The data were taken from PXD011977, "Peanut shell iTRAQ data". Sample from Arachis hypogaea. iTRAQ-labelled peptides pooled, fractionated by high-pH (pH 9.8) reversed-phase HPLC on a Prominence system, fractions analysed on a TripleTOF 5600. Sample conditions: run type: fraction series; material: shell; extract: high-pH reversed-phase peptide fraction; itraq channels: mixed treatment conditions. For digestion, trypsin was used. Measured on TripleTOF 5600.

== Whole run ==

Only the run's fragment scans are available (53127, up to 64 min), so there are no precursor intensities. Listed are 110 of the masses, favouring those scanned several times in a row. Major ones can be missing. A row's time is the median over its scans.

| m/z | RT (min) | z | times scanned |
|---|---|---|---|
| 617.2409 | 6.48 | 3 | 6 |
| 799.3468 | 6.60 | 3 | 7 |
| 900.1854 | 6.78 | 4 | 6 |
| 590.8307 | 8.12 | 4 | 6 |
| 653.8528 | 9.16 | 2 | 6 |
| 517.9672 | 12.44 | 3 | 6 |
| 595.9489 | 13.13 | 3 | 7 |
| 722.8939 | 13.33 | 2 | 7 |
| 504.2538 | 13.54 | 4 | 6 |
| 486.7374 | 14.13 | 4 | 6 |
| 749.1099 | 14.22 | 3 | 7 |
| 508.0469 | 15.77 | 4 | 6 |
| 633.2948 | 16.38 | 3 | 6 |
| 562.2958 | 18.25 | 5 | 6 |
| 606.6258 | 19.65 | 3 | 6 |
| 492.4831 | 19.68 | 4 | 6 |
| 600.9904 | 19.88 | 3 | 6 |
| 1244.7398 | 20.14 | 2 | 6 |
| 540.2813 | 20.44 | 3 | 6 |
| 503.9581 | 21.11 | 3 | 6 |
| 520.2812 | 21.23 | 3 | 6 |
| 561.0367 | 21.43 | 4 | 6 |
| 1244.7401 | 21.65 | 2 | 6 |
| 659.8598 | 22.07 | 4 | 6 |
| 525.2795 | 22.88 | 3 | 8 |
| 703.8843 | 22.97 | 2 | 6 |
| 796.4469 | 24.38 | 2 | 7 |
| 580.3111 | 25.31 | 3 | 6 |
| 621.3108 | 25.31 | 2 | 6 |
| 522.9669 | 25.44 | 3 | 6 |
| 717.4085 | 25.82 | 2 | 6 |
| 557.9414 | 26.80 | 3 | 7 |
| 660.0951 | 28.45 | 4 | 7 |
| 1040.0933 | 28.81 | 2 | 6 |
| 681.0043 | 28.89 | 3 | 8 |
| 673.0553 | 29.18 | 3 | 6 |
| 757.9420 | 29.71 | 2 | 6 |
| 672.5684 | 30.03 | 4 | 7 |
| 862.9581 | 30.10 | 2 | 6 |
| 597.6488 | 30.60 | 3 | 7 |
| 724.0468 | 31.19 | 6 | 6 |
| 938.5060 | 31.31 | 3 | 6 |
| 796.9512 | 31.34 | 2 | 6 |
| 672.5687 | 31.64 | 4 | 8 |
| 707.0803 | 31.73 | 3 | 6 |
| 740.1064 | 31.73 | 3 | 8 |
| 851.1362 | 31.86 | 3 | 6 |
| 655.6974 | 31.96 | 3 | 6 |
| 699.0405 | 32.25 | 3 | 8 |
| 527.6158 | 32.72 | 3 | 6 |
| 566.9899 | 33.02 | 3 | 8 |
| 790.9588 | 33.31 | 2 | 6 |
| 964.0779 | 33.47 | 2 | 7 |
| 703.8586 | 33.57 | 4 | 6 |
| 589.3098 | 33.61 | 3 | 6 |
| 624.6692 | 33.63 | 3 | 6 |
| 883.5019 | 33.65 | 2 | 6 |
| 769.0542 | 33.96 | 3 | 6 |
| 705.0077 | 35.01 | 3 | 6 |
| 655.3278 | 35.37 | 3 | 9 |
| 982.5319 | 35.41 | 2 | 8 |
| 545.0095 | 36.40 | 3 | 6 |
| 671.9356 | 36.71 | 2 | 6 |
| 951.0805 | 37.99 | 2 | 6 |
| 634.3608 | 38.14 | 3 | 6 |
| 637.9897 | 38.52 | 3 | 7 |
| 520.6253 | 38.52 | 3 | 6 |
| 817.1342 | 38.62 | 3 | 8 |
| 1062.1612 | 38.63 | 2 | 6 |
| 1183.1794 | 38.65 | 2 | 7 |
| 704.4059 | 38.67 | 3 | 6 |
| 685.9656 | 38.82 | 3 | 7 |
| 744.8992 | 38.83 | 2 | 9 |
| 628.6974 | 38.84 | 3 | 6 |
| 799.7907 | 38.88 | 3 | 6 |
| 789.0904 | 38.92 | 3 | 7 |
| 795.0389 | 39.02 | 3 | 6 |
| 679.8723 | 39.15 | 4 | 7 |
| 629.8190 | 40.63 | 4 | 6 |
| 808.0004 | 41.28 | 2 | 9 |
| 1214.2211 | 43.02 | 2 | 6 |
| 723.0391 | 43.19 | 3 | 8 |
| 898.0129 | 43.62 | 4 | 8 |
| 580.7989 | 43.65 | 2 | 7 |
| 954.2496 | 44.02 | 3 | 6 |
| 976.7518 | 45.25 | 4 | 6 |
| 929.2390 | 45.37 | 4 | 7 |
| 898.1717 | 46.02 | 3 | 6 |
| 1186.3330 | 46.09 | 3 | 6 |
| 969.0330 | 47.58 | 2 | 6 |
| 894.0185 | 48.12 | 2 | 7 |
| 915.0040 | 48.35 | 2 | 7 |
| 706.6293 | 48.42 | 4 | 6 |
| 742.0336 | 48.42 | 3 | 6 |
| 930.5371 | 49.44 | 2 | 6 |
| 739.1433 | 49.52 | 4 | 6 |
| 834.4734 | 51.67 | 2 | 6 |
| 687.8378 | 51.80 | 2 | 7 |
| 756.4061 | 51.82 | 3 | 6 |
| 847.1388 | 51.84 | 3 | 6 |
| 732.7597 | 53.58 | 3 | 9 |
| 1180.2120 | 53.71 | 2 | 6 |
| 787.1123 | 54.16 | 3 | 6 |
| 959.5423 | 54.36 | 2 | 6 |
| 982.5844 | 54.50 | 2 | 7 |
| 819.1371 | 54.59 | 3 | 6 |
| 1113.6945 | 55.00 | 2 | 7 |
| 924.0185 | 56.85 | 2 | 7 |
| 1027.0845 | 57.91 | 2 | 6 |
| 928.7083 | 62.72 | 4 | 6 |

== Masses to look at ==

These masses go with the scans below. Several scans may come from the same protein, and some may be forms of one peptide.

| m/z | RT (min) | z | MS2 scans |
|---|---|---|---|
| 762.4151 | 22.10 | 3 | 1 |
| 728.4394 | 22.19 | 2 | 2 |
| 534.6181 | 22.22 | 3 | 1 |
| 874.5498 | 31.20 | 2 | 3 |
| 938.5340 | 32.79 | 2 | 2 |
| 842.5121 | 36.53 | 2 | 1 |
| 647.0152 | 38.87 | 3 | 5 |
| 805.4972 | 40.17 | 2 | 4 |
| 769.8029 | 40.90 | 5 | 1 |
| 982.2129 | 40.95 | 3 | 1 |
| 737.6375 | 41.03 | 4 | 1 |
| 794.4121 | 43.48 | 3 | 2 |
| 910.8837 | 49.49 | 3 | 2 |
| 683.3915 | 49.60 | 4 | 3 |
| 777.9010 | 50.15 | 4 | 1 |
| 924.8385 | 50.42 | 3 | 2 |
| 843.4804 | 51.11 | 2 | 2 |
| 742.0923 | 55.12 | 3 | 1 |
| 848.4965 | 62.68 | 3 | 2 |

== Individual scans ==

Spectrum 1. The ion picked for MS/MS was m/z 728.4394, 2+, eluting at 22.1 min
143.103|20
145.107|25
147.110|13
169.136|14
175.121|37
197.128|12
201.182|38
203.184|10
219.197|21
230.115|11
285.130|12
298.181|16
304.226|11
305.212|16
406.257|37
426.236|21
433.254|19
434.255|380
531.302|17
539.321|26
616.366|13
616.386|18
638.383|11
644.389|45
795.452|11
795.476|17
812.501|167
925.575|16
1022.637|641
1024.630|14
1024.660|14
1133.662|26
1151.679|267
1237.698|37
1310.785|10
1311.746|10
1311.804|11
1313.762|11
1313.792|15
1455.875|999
Peptide: (itraq8)-EPIPVTQLVR (prob. 99%)
Protein: Proteasome alpha-type subunits domain-containing protein (Ahy_A07g036828, A0A445CH21)
Fragment ions: y(1) (175.121); internal-PV (197.128); internal-TQ (230.115); tag ion (305.212); a(1) (406.257); internal-PVTQ (426.236); b(1) (434.255); b(2) (531.302); internal-PVTQL (539.321); y(5) (616.386); internal-PVTQLV (638.383); b(3) (644.389); y(7)-NH3 (795.476); y(7) (812.501); y(8) (925.575); y(9) (1022.637)

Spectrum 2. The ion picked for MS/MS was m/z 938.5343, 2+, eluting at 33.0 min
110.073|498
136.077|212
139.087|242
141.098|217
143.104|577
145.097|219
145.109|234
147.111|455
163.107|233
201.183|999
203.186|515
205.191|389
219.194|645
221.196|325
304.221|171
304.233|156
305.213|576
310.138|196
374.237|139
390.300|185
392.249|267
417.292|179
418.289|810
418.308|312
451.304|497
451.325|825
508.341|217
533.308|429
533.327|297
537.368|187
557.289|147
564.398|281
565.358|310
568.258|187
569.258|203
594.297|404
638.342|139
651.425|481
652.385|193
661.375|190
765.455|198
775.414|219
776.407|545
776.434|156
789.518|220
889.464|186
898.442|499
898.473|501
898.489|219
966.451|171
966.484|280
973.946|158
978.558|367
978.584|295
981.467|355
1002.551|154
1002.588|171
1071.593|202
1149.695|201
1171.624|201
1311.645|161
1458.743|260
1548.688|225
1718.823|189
Peptide: (itraq8)-LFSMDPETSIK(itraq8) (prob. 99%)
Protein: UDP-glucose 4,6-dehydratase (Ahy_A07g037085, A0A445CHU1)
Fragment ions: a(1) (390.300); b(1) (418.289); y(1) (451.325); a(2) (537.368); y(2) (564.398); b(2) (565.358); y(3) (651.425); b(3) (652.385); b(5) (898.473); y(6) (978.584); y(9) (1311.645); y(10) (1458.743)

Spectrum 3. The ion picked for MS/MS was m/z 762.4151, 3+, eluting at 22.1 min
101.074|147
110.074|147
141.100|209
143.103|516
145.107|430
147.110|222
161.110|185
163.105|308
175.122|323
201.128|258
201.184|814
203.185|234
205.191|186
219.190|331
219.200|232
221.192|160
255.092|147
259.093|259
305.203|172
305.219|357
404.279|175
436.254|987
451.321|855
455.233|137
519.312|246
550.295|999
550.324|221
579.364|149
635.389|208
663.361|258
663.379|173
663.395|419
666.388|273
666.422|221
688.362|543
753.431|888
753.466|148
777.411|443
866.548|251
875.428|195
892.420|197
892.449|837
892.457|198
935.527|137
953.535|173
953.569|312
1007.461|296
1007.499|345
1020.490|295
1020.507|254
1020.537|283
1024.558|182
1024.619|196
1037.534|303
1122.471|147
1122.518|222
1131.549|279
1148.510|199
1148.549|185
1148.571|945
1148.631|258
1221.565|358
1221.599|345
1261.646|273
Peptide: (itraq8)-MNLNDQQLASLSSQK(itraq8) (prob. 99%)
Protein: peptidylprolyl isomerase (Ahy_B07g088718, A0A444YFA4)
Fragment ions: b(1) (436.254); y(1) (451.321); b(2) (550.295); a(3) (635.389); b(3) (663.379); y(3) (666.422); y(4) (753.431); b(4) (777.411); b(5)-NH3 (875.428); b(5) (892.449); y(6) (953.569); b(6) (1020.507); b(7)-NH3 (1131.549); b(7) (1148.571); b(8) (1261.646)

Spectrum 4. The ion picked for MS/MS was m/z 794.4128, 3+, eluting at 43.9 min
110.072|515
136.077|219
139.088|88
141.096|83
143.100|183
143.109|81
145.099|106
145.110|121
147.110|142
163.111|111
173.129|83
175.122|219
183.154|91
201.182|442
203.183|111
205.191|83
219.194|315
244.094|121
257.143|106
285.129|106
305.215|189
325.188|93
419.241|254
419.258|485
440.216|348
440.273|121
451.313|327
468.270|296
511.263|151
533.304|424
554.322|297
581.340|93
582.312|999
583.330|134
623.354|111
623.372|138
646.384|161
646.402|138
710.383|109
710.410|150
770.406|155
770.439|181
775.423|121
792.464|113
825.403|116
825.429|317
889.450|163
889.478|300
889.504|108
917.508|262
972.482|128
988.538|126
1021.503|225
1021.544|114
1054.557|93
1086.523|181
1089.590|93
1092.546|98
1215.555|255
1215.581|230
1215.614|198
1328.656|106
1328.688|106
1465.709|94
Peptide: (itraq8)-NYPLNDAAETVNEIGSTIR (prob. 99%)
Protein: DhaL domain-containing protein (Ahy_B05g075609, A0A444Z1J4)
Fragment ions: Y immonium (136.077); y(1) (175.122); tag ion (305.215); internal-PLN (325.188); b(1) (419.258); internal-PLND (440.216); y(5) (533.304); a(2) (554.322); b(2) (582.312); y(6) (646.384); y(7) (775.423); b(4) (792.464); y(8) (889.478); y(9) (988.538); b(6) (1021.544); y(10) (1089.590); b(7) (1092.546)
Likely interfering peptide: (itraq8)-YLEDFNEIHFFGDK(itraq8) (3+, m/z 794.74): y(4) (770.439); b(4) (825.429); y(5) (917.508); y(6) (1054.557); b(7) (1215.581)

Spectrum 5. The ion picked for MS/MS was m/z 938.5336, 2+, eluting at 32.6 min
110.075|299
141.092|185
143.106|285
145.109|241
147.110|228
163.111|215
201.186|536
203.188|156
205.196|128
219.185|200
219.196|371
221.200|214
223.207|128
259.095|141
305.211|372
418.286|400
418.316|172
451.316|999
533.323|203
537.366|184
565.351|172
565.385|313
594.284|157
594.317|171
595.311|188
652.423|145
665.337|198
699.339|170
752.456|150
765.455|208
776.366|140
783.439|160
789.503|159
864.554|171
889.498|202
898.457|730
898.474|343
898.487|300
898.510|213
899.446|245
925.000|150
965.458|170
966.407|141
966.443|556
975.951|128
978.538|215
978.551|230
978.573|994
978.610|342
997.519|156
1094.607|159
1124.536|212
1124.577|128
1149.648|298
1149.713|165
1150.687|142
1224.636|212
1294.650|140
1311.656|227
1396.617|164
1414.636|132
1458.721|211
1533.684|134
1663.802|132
The same precursor as scan 2 and at about the same time. The peaks in common include that scan's b(1), b(2), b(5), y(1), y(6), y(9) and y(10).
Peptide: (itraq8)-LFSMDPETSIK(itraq8) (prob. 99%)
Protein: UDP-glucose 4,6-dehydratase (Ahy_A07g037085, A0A445CHU1)
Fragment ions: tag ion (305.211); b(1) (418.286); y(1) (451.316); a(2) (537.366); b(2) (565.351); b(4) (783.439); b(5) (898.457); y(6) (978.573); b(7) (1124.577); y(8) (1224.636); b(9)-H2O (1294.650); y(9) (1311.656); y(10) (1458.721)

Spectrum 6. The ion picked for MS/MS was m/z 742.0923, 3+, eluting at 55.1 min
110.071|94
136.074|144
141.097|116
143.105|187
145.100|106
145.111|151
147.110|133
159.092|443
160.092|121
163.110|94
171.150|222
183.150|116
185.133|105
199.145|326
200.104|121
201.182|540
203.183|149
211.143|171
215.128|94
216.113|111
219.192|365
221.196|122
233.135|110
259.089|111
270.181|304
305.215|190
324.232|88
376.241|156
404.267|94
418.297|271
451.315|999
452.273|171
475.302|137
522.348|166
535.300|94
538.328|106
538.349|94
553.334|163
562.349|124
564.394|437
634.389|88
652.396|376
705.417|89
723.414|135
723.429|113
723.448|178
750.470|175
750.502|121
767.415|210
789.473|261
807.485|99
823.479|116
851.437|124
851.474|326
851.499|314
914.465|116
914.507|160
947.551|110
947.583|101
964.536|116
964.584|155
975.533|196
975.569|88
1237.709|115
Peptide: VVALLDAASFPILFDNSK(itraq8) (prob. 90%)
Protein: Allene oxide synthase (Ahy_B03g068169, A0A445A908)
Fragment ions: a(2) (171.150); b(2) (199.145); b(3) (270.181); tag ion (305.215); y(1) (451.315); y(2) (538.349); y(3)-H2O (634.389); y(3) (652.396); y(4) (767.415); y(8) (1237.709)

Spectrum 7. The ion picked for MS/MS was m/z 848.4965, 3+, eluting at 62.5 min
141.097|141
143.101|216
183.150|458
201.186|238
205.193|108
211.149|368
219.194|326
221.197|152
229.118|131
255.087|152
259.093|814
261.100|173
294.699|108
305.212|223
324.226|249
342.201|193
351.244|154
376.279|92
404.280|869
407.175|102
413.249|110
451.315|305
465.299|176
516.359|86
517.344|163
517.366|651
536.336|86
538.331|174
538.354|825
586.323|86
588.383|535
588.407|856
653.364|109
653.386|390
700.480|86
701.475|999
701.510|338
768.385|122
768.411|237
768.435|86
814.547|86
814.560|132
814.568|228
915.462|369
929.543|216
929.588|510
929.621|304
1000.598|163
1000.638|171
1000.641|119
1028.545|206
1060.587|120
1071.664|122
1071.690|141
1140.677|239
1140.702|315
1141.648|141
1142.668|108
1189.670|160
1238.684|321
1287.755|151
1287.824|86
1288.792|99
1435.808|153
Peptide: (itraq8)-VIALLDAASFPILFDN(deam)SK(itraq8) (prob. 99%)
Protein: a variant or close relative of Allene oxide synthase (Ahy_B03g068169, A0A445A908)
Fragment ions: internal-LD (229.118); tag ion (305.212); internal-PIL (324.226); internal-LLD (342.201); b(1) (404.280); y(1) (451.315); b(2) (517.366); y(2) (538.354); internal-PILFD (586.323); b(3) (588.407); y(3) (653.386); b(4) (701.475); y(4) (768.411); b(5) (814.568); y(5) (915.462); b(6) (929.588); b(7) (1000.638); y(6) (1028.545); b(8) (1071.664); b(9)-H2O (1140.702); y(7) (1141.648); y(8) (1238.684); b(10)-H2O (1287.755)

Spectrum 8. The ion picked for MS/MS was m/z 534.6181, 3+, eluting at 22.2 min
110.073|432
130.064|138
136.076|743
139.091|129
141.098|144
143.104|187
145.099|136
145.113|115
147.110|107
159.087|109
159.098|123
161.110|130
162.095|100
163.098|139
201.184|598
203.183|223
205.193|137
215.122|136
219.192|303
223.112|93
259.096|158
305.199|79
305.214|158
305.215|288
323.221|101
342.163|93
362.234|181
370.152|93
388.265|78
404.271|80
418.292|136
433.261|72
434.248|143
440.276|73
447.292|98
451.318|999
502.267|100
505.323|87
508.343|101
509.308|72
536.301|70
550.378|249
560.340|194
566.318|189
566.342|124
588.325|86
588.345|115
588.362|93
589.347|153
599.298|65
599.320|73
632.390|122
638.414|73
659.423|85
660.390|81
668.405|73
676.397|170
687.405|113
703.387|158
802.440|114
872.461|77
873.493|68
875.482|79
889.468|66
Peptide: no confident match

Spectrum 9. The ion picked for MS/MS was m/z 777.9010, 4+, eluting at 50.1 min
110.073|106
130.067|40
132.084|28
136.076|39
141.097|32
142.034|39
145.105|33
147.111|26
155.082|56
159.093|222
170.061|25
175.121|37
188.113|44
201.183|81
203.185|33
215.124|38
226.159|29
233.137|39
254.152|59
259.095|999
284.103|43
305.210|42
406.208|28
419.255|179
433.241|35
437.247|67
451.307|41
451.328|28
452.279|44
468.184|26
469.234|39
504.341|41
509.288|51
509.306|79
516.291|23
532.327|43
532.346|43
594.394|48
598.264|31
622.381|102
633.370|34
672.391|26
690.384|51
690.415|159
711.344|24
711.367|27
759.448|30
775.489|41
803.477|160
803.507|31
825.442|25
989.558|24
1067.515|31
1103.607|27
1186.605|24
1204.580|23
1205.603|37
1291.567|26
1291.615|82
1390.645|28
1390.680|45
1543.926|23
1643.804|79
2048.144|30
Peptide: (itraq8)-NLTGIWNFTNPGVVSHNEILEMYR (prob. 99%)
Protein: a variant or close relative of UDP-glucose 4,6-dehydratase (Ahy_A07g037085, A0A445CHU1)
Fragment ions: H immonium (110.073); Y immonium (136.076); W immonium (159.093); y(1) (175.121); internal-PGV (254.152); tag ion (305.210); b(1) (419.255); internal-SHNE (468.184); a(2) (504.341); b(2) (532.346); y(4) (598.264); b(4)-H2O (672.391); b(4) (690.415); y(5) (711.344); b(5) (803.507); b(6) (989.558); y(8) (1067.515); b(7) (1103.607); y(9) (1204.580); y(10) (1291.615); y(11) (1390.680); y(14) (1643.804)

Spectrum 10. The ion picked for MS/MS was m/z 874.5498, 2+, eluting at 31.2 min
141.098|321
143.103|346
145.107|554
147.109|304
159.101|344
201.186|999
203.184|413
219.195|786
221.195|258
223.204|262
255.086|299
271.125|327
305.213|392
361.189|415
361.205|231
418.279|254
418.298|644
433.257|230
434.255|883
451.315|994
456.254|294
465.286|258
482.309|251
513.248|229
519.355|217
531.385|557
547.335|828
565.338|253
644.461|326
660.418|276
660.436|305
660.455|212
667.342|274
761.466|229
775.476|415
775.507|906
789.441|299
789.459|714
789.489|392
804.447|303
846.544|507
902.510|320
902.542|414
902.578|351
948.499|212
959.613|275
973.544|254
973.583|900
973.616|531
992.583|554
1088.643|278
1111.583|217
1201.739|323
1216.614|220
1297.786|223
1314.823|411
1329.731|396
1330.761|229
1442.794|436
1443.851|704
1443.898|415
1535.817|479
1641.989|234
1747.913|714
Peptide: (itraq8)-ELLELAPINK(itraq8) (prob. 99%)
Protein: GS catalytic domain-containing protein (Ahy_A02g005534, A0A445E722)
Fragment ions: tag ion (305.213); b(1) (434.255); y(1) (451.315); b(2) (547.335); b(3) (660.418); a(4) (761.466); b(4) (789.459); y(5) (846.544); b(5) (902.542); y(6) (959.613); b(6) (973.583); y(7) (1088.643); y(8) (1201.739); y(9)-NH3 (1297.786); y(9) (1314.823)

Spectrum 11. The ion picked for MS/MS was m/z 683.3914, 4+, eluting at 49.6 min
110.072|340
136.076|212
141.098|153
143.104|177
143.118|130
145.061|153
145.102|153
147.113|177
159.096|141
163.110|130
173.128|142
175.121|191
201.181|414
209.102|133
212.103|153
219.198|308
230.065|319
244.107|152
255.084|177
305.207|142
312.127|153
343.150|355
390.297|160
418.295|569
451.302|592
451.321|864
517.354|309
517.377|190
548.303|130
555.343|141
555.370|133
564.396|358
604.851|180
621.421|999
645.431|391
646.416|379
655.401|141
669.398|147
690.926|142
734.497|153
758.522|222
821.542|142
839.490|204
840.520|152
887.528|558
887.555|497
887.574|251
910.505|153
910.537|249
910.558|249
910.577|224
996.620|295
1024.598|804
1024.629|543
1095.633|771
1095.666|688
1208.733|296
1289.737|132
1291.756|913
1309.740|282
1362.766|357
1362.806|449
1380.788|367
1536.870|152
Peptide: (itraq8)-LVQIEHALTAVGSGQTSLGIK(itraq8) (prob. 99%)
Protein: Proteasome alpha-type subunits domain-containing protein (Ahy_A07g036828, A0A445CH21)
Fragment ions: H immonium (110.072); internal-GS (145.061); internal-HA (209.102); a(1) (390.297); b(1) (418.295); y(1) (451.321); y(2) (564.396); y(3) (621.421); b(3) (645.431); b(9)(2+) (655.401); y(4) (734.497); b(4) (758.522); y(5) (821.542); b(5) (887.555); a(6) (996.620); b(6) (1024.598); b(7) (1095.633); b(8) (1208.733); b(9)-H2O (1291.756); b(10)-H2O (1362.806); b(10) (1380.788)

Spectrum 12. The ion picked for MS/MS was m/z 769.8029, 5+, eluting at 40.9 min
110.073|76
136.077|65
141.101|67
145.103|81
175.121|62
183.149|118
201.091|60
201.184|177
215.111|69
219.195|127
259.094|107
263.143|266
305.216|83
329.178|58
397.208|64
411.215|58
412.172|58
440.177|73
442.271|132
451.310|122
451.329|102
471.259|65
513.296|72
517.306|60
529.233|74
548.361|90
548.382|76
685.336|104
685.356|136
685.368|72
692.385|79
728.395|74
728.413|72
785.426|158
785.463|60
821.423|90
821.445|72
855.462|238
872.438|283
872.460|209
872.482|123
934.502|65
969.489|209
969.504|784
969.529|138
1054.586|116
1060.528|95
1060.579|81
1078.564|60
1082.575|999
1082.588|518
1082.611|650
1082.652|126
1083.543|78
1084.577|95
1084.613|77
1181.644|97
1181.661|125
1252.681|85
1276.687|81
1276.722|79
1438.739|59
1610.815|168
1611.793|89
Peptide: (itraq8)-HAGDLGNIVANADGVAEATIVDNQIPLSGPNSVVGR (prob. 90%)
Protein: Superoxide dismutase [Cu-Zn] (Ahy_A03g016970, A0A445E4U2)
Fragment ions: H immonium (110.073); y(1) (175.121); y(2)-NH3 (215.111); b(1) (442.271); y(5) (517.306); b(4) (685.356); y(7) (728.413); y(8) (785.426); b(6) (855.462); y(9) (872.460); b(7) (969.504); b(8) (1082.588); b(9) (1181.661); b(10) (1252.681); y(29)(2+) (1438.739)

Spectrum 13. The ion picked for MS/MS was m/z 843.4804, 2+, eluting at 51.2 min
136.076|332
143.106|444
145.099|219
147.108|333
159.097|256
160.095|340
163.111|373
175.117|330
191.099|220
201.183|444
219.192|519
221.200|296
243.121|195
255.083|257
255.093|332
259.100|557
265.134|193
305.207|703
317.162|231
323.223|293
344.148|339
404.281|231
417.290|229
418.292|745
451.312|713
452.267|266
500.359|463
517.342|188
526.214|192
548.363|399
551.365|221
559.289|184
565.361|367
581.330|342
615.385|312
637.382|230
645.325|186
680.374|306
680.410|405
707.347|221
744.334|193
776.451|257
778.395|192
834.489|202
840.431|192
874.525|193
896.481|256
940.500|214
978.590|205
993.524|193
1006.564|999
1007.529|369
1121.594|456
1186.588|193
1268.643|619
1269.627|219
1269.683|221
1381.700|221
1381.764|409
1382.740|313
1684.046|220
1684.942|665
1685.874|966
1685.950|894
Peptide: (itraq8)-IFN(deam)YVEDVLIR (prob. 90%)
Protein: Allene oxide synthase (Ahy_B03g068169, A0A445A908)
Fragment ions: Y immonium (136.076); y(1) (175.117); b(1) (418.292); y(4) (500.359); b(2) (565.361); y(5) (615.385); y(8) (1006.564); y(9) (1121.594); b(7) (1186.588); y(10) (1268.643); b(9)-NH3 (1381.700)

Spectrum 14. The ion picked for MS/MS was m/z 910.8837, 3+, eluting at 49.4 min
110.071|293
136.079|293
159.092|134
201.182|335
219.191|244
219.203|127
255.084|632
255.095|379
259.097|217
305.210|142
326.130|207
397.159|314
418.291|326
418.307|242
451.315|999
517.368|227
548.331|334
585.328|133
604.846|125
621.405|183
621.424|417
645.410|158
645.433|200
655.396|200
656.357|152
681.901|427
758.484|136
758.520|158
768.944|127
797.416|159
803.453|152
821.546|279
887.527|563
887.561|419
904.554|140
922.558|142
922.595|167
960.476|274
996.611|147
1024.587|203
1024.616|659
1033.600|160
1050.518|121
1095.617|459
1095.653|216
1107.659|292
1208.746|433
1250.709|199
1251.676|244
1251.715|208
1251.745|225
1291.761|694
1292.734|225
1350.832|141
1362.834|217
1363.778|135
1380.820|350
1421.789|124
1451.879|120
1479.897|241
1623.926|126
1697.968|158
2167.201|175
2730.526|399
Same neutral mass as scan 11, at another charge and at about the same time. The peaks in common include scan 11's b(5), b(6), b(7), b(8), b(9)(2+), y(1), y(3) and y(5).
Peptide: (itraq8)-LVQIEHALTAVGSGQTSLGIK(itraq8) (prob. 99%)
Protein: Proteasome alpha-type subunits domain-containing protein (Ahy_A07g036828, A0A445CH21)
Fragment ions: H immonium (110.071); b(1) (418.291); y(1) (451.315); b(2) (517.368); b(7)(2+) (548.331); y(3) (621.424); b(3) (645.433); b(9)(2+) (655.396); b(10)-H2O(2+) (681.901); b(4) (758.520); b(12)(2+) (768.944); b(13)-H2O(2+) (803.453); y(5) (821.546); b(5) (887.561); y(6) (922.595); b(6) (1024.616); y(7)-NH3 (1033.600); b(7) (1095.653); y(8) (1107.659); b(8) (1208.746); y(10) (1251.715); b(9)-H2O (1291.761); b(9)-NH3 (1292.734); b(10)-H2O (1362.834); b(10)-NH3 (1363.778); b(10) (1380.820); b(11) (1479.897); b(13) (1623.926); b(19) (2167.201)

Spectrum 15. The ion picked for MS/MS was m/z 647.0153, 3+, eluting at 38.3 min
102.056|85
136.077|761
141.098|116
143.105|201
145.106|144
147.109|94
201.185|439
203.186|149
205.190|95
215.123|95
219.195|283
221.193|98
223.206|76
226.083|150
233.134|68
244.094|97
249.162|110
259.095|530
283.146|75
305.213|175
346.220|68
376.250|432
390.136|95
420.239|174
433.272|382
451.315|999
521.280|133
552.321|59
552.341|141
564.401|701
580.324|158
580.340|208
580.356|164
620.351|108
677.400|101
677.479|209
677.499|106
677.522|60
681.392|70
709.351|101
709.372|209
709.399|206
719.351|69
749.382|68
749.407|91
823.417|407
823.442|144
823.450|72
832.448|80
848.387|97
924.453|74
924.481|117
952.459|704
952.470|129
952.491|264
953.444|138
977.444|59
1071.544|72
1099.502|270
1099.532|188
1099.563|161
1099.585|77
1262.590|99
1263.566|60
Peptide: (itraq8)-AGFENEFYLLK(itraq8) (prob. 99%)
Protein: GS catalytic domain-containing protein (Ahy_A02g005534, A0A445E722)
Fragment ions: E immonium (102.056); Y immonium (136.077); tag ion (305.213); b(1) (376.250); b(2) (433.272); y(1) (451.315); a(3) (552.341); y(2) (564.401); b(3) (580.340); y(3) (677.479); b(4) (709.372); b(5) (823.417); b(6) (952.470); a(7) (1071.544); b(7) (1099.532); b(8) (1262.590)

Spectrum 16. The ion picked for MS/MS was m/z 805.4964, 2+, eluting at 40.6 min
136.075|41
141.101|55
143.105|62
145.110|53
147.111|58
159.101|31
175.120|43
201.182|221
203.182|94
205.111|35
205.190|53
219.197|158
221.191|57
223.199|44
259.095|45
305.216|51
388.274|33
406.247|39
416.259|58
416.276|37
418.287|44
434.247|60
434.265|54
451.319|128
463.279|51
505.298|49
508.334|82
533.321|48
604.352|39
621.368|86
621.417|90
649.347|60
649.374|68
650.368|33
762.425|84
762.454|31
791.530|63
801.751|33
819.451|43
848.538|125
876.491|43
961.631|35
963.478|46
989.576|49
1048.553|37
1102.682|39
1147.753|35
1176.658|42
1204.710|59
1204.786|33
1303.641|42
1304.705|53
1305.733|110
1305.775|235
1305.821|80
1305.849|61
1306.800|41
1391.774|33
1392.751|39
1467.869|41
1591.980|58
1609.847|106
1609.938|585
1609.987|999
Peptide: (itraq8)-TGWIGGLLGK(itraq8) (prob. 99%)
Protein: UDP-glucose 4,6-dehydratase (Ahy_A07g037085, A0A445CHU1)
Fragment ions: y(6)-NH3(2+) (416.259); y(1) (451.319); b(2) (463.279); y(2) (508.334); a(3) (621.368); y(3) (621.417); b(4) (762.454); y(5) (791.530); b(5) (819.451); y(6) (848.538); b(6) (876.491); y(7) (961.631); b(7) (989.576); prec (1609.987)

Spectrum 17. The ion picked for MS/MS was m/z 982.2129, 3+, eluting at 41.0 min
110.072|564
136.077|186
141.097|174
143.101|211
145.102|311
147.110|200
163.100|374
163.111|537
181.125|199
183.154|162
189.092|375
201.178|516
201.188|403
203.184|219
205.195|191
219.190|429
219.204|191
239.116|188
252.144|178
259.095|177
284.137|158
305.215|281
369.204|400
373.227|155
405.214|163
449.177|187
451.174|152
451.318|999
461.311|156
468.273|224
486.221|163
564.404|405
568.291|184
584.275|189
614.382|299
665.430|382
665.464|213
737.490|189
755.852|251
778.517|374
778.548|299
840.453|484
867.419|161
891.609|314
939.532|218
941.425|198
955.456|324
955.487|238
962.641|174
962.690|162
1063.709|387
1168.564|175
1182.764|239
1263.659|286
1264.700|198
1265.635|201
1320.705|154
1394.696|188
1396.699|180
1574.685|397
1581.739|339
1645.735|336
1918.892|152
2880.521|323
Peptide: (itraq8)-RYTDDM(ox)ELDDAVHTAILTLK(itraq8) (prob. 99%)
Protein: Proteasome alpha-type subunits domain-containing protein (Ahy_A07g036828, A0A445CH21)
Fragment ions: H immonium (110.072); Y immonium (136.077); tag ion (305.215); y(1) (451.318); b(1) (461.311); y(2) (564.404); y(4) (778.548); b(4) (840.453); y(5) (891.609); b(13)(2+) (941.425); b(5) (955.487); y(6) (962.641); y(7) (1063.709); y(8)-H2O (1182.764); b(10) (1574.685); b(11)-CH4SO (1581.739); b(11) (1645.735)

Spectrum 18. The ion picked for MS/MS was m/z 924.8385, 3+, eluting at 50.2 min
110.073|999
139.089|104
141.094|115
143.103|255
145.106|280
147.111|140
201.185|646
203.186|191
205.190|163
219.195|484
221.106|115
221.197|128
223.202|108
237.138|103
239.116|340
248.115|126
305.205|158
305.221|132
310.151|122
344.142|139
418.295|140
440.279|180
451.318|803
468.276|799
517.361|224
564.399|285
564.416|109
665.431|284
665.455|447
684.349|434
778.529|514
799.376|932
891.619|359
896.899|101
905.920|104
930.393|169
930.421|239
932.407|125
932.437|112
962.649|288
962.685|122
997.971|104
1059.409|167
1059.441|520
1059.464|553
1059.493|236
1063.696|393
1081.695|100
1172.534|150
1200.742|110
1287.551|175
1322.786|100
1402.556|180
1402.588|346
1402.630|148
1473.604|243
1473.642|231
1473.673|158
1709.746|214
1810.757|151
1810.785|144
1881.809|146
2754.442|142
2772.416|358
Against scan 17, the neutral mass is about 172.12 Da lighter. The peaks in common include that scan's y(1), y(2), y(5), y(6) and y(7). Shifted by that mass: that scan's b(10) to 1402.588 (b(9) here), b(11) to 1473.642 (b(10) here).
Peptide: (itraq8)-YTDDMELDDAVHTAILTLK(itraq8) (prob. 99%)
Protein: Proteasome alpha-type subunits domain-containing protein (Ahy_A07g036828, A0A445CH21)
Fragment ions: H immonium (110.073); internal-HTA (310.151); internal-LDD (344.142); a(1) (440.279); y(1) (451.318); b(1) (468.276); y(2) (564.399); y(3) (665.455); b(3) (684.349); y(4) (778.529); b(4) (799.376); y(5) (891.619); b(13)-H2O(2+) (896.899); b(13)(2+) (905.920); b(5) (930.421); b(14)-H2O(2+) (932.437); y(6) (962.649); b(15)(2+) (997.971); b(6) (1059.464); y(7) (1063.696); b(7) (1172.534); y(8) (1200.742); b(8) (1287.551); b(9) (1402.588); b(10) (1473.642); b(12) (1709.746); b(13) (1810.785)

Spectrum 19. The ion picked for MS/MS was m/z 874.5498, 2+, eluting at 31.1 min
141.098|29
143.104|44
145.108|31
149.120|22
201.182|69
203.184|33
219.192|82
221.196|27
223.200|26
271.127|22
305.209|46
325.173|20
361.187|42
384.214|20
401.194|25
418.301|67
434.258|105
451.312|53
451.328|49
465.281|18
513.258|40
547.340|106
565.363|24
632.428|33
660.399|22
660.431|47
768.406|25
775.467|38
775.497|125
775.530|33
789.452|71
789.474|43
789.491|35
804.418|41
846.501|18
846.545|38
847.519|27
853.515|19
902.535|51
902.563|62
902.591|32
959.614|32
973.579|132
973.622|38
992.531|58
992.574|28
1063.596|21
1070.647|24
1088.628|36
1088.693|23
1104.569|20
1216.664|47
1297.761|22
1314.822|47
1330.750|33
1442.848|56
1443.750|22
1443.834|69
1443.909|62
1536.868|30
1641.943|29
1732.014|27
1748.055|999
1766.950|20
Same precursor as scan 10 and at about the same time. Recurring here: scan 10's b(2), b(3), b(4), b(6), y(1), y(5), y(6) and y(9).
Peptide: (itraq8)-ELLELAPINK(itraq8) (prob. 99%)
Protein: GS catalytic domain-containing protein (Ahy_A02g005534, A0A445E722)
Fragment ions: b(1) (434.258); y(1) (451.312); b(2) (547.340); y(2) (565.363); a(3) (632.428); b(3) (660.431); y(4) (775.497); b(4) (789.474); y(5) (846.545); b(5) (902.563); y(6) (959.614); b(6) (973.579); b(7) (1070.647); b(9) (1297.761); y(9) (1314.822)

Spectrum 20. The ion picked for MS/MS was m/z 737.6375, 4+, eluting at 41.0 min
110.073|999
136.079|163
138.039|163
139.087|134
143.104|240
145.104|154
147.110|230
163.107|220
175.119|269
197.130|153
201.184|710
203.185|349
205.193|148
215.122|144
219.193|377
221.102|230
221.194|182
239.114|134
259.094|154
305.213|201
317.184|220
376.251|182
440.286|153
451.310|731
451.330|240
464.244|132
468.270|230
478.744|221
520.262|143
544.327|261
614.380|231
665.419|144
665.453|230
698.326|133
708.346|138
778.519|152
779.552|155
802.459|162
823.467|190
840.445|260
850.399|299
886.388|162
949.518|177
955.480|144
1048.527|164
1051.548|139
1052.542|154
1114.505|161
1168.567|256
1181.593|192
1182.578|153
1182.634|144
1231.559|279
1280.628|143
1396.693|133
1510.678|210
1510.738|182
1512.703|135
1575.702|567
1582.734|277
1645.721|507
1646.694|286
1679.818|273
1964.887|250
Peptide: (itraq8)-RYTDDM(ox)ELDDAVHTAILTLK(itraq8) via the M+3 peak (prob. 55%)
Protein: Proteasome alpha-type subunits domain-containing protein (Ahy_A07g036828, A0A445CH21), if the peptide is right
Fragment ions: H immonium (110.073); Y immonium (136.079); tag ion (305.213); y(1) (451.310); y(3) (665.453); y(4) (778.519); b(4) (840.445); b(5) (955.480); b(18)-NH3(2+) (1182.578); b(7) (1231.559); b(8)-CH4SO (1280.628); b(10)-CH4SO (1510.678); b(11) (1645.721); b(14)-H2O (1964.887)

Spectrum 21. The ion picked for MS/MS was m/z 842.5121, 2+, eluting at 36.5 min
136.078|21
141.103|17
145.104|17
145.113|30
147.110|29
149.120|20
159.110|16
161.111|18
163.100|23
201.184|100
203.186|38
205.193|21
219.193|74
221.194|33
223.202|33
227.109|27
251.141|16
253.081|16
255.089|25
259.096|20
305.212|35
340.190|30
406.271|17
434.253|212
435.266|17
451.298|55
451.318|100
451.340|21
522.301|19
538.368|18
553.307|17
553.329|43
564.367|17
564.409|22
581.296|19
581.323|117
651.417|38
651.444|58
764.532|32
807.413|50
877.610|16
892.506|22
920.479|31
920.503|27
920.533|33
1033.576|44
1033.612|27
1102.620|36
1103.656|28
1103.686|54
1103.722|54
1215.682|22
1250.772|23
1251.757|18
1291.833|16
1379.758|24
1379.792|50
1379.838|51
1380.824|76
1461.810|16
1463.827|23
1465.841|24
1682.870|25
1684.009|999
Peptide: (itraq8)-EFPELLSIK(itraq8) (prob. 99%)
Protein: UDP-glucose 4,6-dehydratase (Ahy_A07g037085, A0A445CHU1)
Fragment ions: tag ion (305.212); internal-PEL (340.190); b(1) (434.253); y(1) (451.318); a(2) (553.329); y(2) (564.409); b(2) (581.323); y(3) (651.444); y(4) (764.532); b(4) (807.413); y(5) (877.610); a(5) (892.506); b(5) (920.503); b(6) (1033.576); b(7)-H2O (1102.620); y(7) (1103.686); b(8)-H2O (1215.682); y(8) (1250.772); prec (1684.009)

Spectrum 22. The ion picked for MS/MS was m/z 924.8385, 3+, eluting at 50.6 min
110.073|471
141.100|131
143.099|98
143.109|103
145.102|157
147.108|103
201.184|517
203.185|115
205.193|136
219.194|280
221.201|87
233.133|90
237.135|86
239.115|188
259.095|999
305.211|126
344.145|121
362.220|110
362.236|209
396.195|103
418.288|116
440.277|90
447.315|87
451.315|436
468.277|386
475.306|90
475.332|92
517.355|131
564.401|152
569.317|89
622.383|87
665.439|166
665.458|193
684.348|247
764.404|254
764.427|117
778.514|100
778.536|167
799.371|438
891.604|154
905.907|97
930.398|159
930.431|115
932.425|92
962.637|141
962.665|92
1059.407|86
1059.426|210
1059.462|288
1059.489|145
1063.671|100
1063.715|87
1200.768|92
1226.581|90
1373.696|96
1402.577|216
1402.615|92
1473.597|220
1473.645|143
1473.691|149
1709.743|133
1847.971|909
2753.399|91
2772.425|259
Same precursor as scan 18 and at about the same time. Recurring here: that scan's y(1), y(2), y(3), y(4), y(5), y(6), y(7) and y(8).
Peptide: (itraq8)-YTDDMELDDAVHTAILTLK(itraq8) (prob. 99%)
Protein: Proteasome alpha-type subunits domain-containing protein (Ahy_A07g036828, A0A445CH21)
Fragment ions: H immonium (110.073); tag ion (305.211); internal-LDD (344.145); a(1) (440.277); y(1) (451.315); b(1) (468.277); y(2) (564.401); b(2) (569.317); y(3) (665.458); b(3) (684.348); y(4) (778.536); b(4) (799.371); y(5) (891.604); b(13)(2+) (905.907); b(5) (930.431); b(14)-H2O(2+) (932.425); y(6) (962.665); b(6) (1059.462); y(7) (1063.715); y(8) (1200.768); b(9) (1402.615); b(10) (1473.645); b(12) (1709.743)

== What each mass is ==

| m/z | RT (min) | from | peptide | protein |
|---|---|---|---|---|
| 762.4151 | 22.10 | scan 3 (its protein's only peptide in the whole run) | (itraq8)-MNLNDQQLASLSSQK(itraq8) | peptidylprolyl isomerase (A0A444YFA4) (rests on one peptide) |
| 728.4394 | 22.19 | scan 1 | (itraq8)-EPIPVTQLVR | Proteasome alpha-type subunits domain-containing protein (A0A445CH21) |
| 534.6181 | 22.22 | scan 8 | unknown | - |
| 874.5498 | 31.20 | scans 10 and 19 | (itraq8)-ELLELAPINK(itraq8) | GS catalytic domain-containing protein (A0A445E722) |
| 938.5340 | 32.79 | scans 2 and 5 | (itraq8)-LFSMDPETSIK(itraq8) | UDP-glucose 4,6-dehydratase (A0A445CHU1) |
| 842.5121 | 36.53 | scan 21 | (itraq8)-EFPELLSIK(itraq8) | UDP-glucose 4,6-dehydratase (A0A445CHU1) |
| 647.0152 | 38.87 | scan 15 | (itraq8)-AGFENEFYLLK(itraq8) | GS catalytic domain-containing protein (A0A445E722) |
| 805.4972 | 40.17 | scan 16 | (itraq8)-TGWIGGLLGK(itraq8) | UDP-glucose 4,6-dehydratase (A0A445CHU1) |
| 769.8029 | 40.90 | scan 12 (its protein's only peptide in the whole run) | (itraq8)-HAGDLGNIVANADGVAEATIVDNQIPLSGPNSVVGR | Superoxide dismutase [Cu-Zn] (A0A445E4U2) (rests on one peptide) |
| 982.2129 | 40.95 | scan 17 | (itraq8)-RYTDDM(ox)ELDDAVHTAILTLK(itraq8) | Proteasome alpha-type subunits domain-containing protein (A0A445CH21) |
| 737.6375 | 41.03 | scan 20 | (itraq8)-RYTDDM(ox)ELDDAVHTAILTLK(itraq8) via the M+3 peak (uncertain) | Proteasome alpha-type subunits domain-containing protein (A0A445CH21), if the peptide is right |
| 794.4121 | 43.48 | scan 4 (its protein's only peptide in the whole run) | (itraq8)-NYPLNDAAETVNEIGSTIR | DhaL domain-containing protein (A0A444Z1J4) (rests on one peptide) |
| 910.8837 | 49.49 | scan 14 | (itraq8)-LVQIEHALTAVGSGQTSLGIK(itraq8) | Proteasome alpha-type subunits domain-containing protein (A0A445CH21) |
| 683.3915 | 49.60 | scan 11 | (itraq8)-LVQIEHALTAVGSGQTSLGIK(itraq8) | Proteasome alpha-type subunits domain-containing protein (A0A445CH21) |
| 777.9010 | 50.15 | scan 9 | (itraq8)-NLTGIWNFTNPGVVSHNEILEMYR | a variant or close relative of UDP-glucose 4,6-dehydratase (A0A445CHU1) |
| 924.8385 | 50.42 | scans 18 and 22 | (itraq8)-YTDDMELDDAVHTAILTLK(itraq8) | Proteasome alpha-type subunits domain-containing protein (A0A445CH21) |
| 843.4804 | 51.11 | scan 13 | (itraq8)-IFN(deam)YVEDVLIR | Allene oxide synthase (A0A445A908) |
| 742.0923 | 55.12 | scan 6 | VVALLDAASFPILFDNSK(itraq8) | Allene oxide synthase (A0A445A908) |
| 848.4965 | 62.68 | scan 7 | (itraq8)-VIALLDAASFPILFDN(deam)SK(itraq8) | a variant or close relative of Allene oxide synthase (A0A445A908) |

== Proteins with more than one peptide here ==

- Scans 1, 11, 14, 17, 18 and 22: 4 peptides of Proteasome alpha-type subunits domain-containing protein (Ahy_A07g036828, A0A445CH21). These scans cover residues 99-119, 183-192 and 257-276 of its 315 residues. Scan 20 may belong here too.
- Scans 2, 5, 9, 16 and 21: 4 peptides of UDP-glucose 4,6-dehydratase (Ahy_A07g037085, A0A445CHU1) or of its close relatives.
- Scans 6, 7 and 13: 3 peptides of Allene oxide synthase (Ahy_B03g068169, A0A445A908) or of its close relatives.
- Scans 10, 15 and 19: 2 peptides of GS catalytic domain-containing protein (Ahy_A02g005534, A0A445E722). These scans cover residues 299-308 and 516-526 of its 828 residues.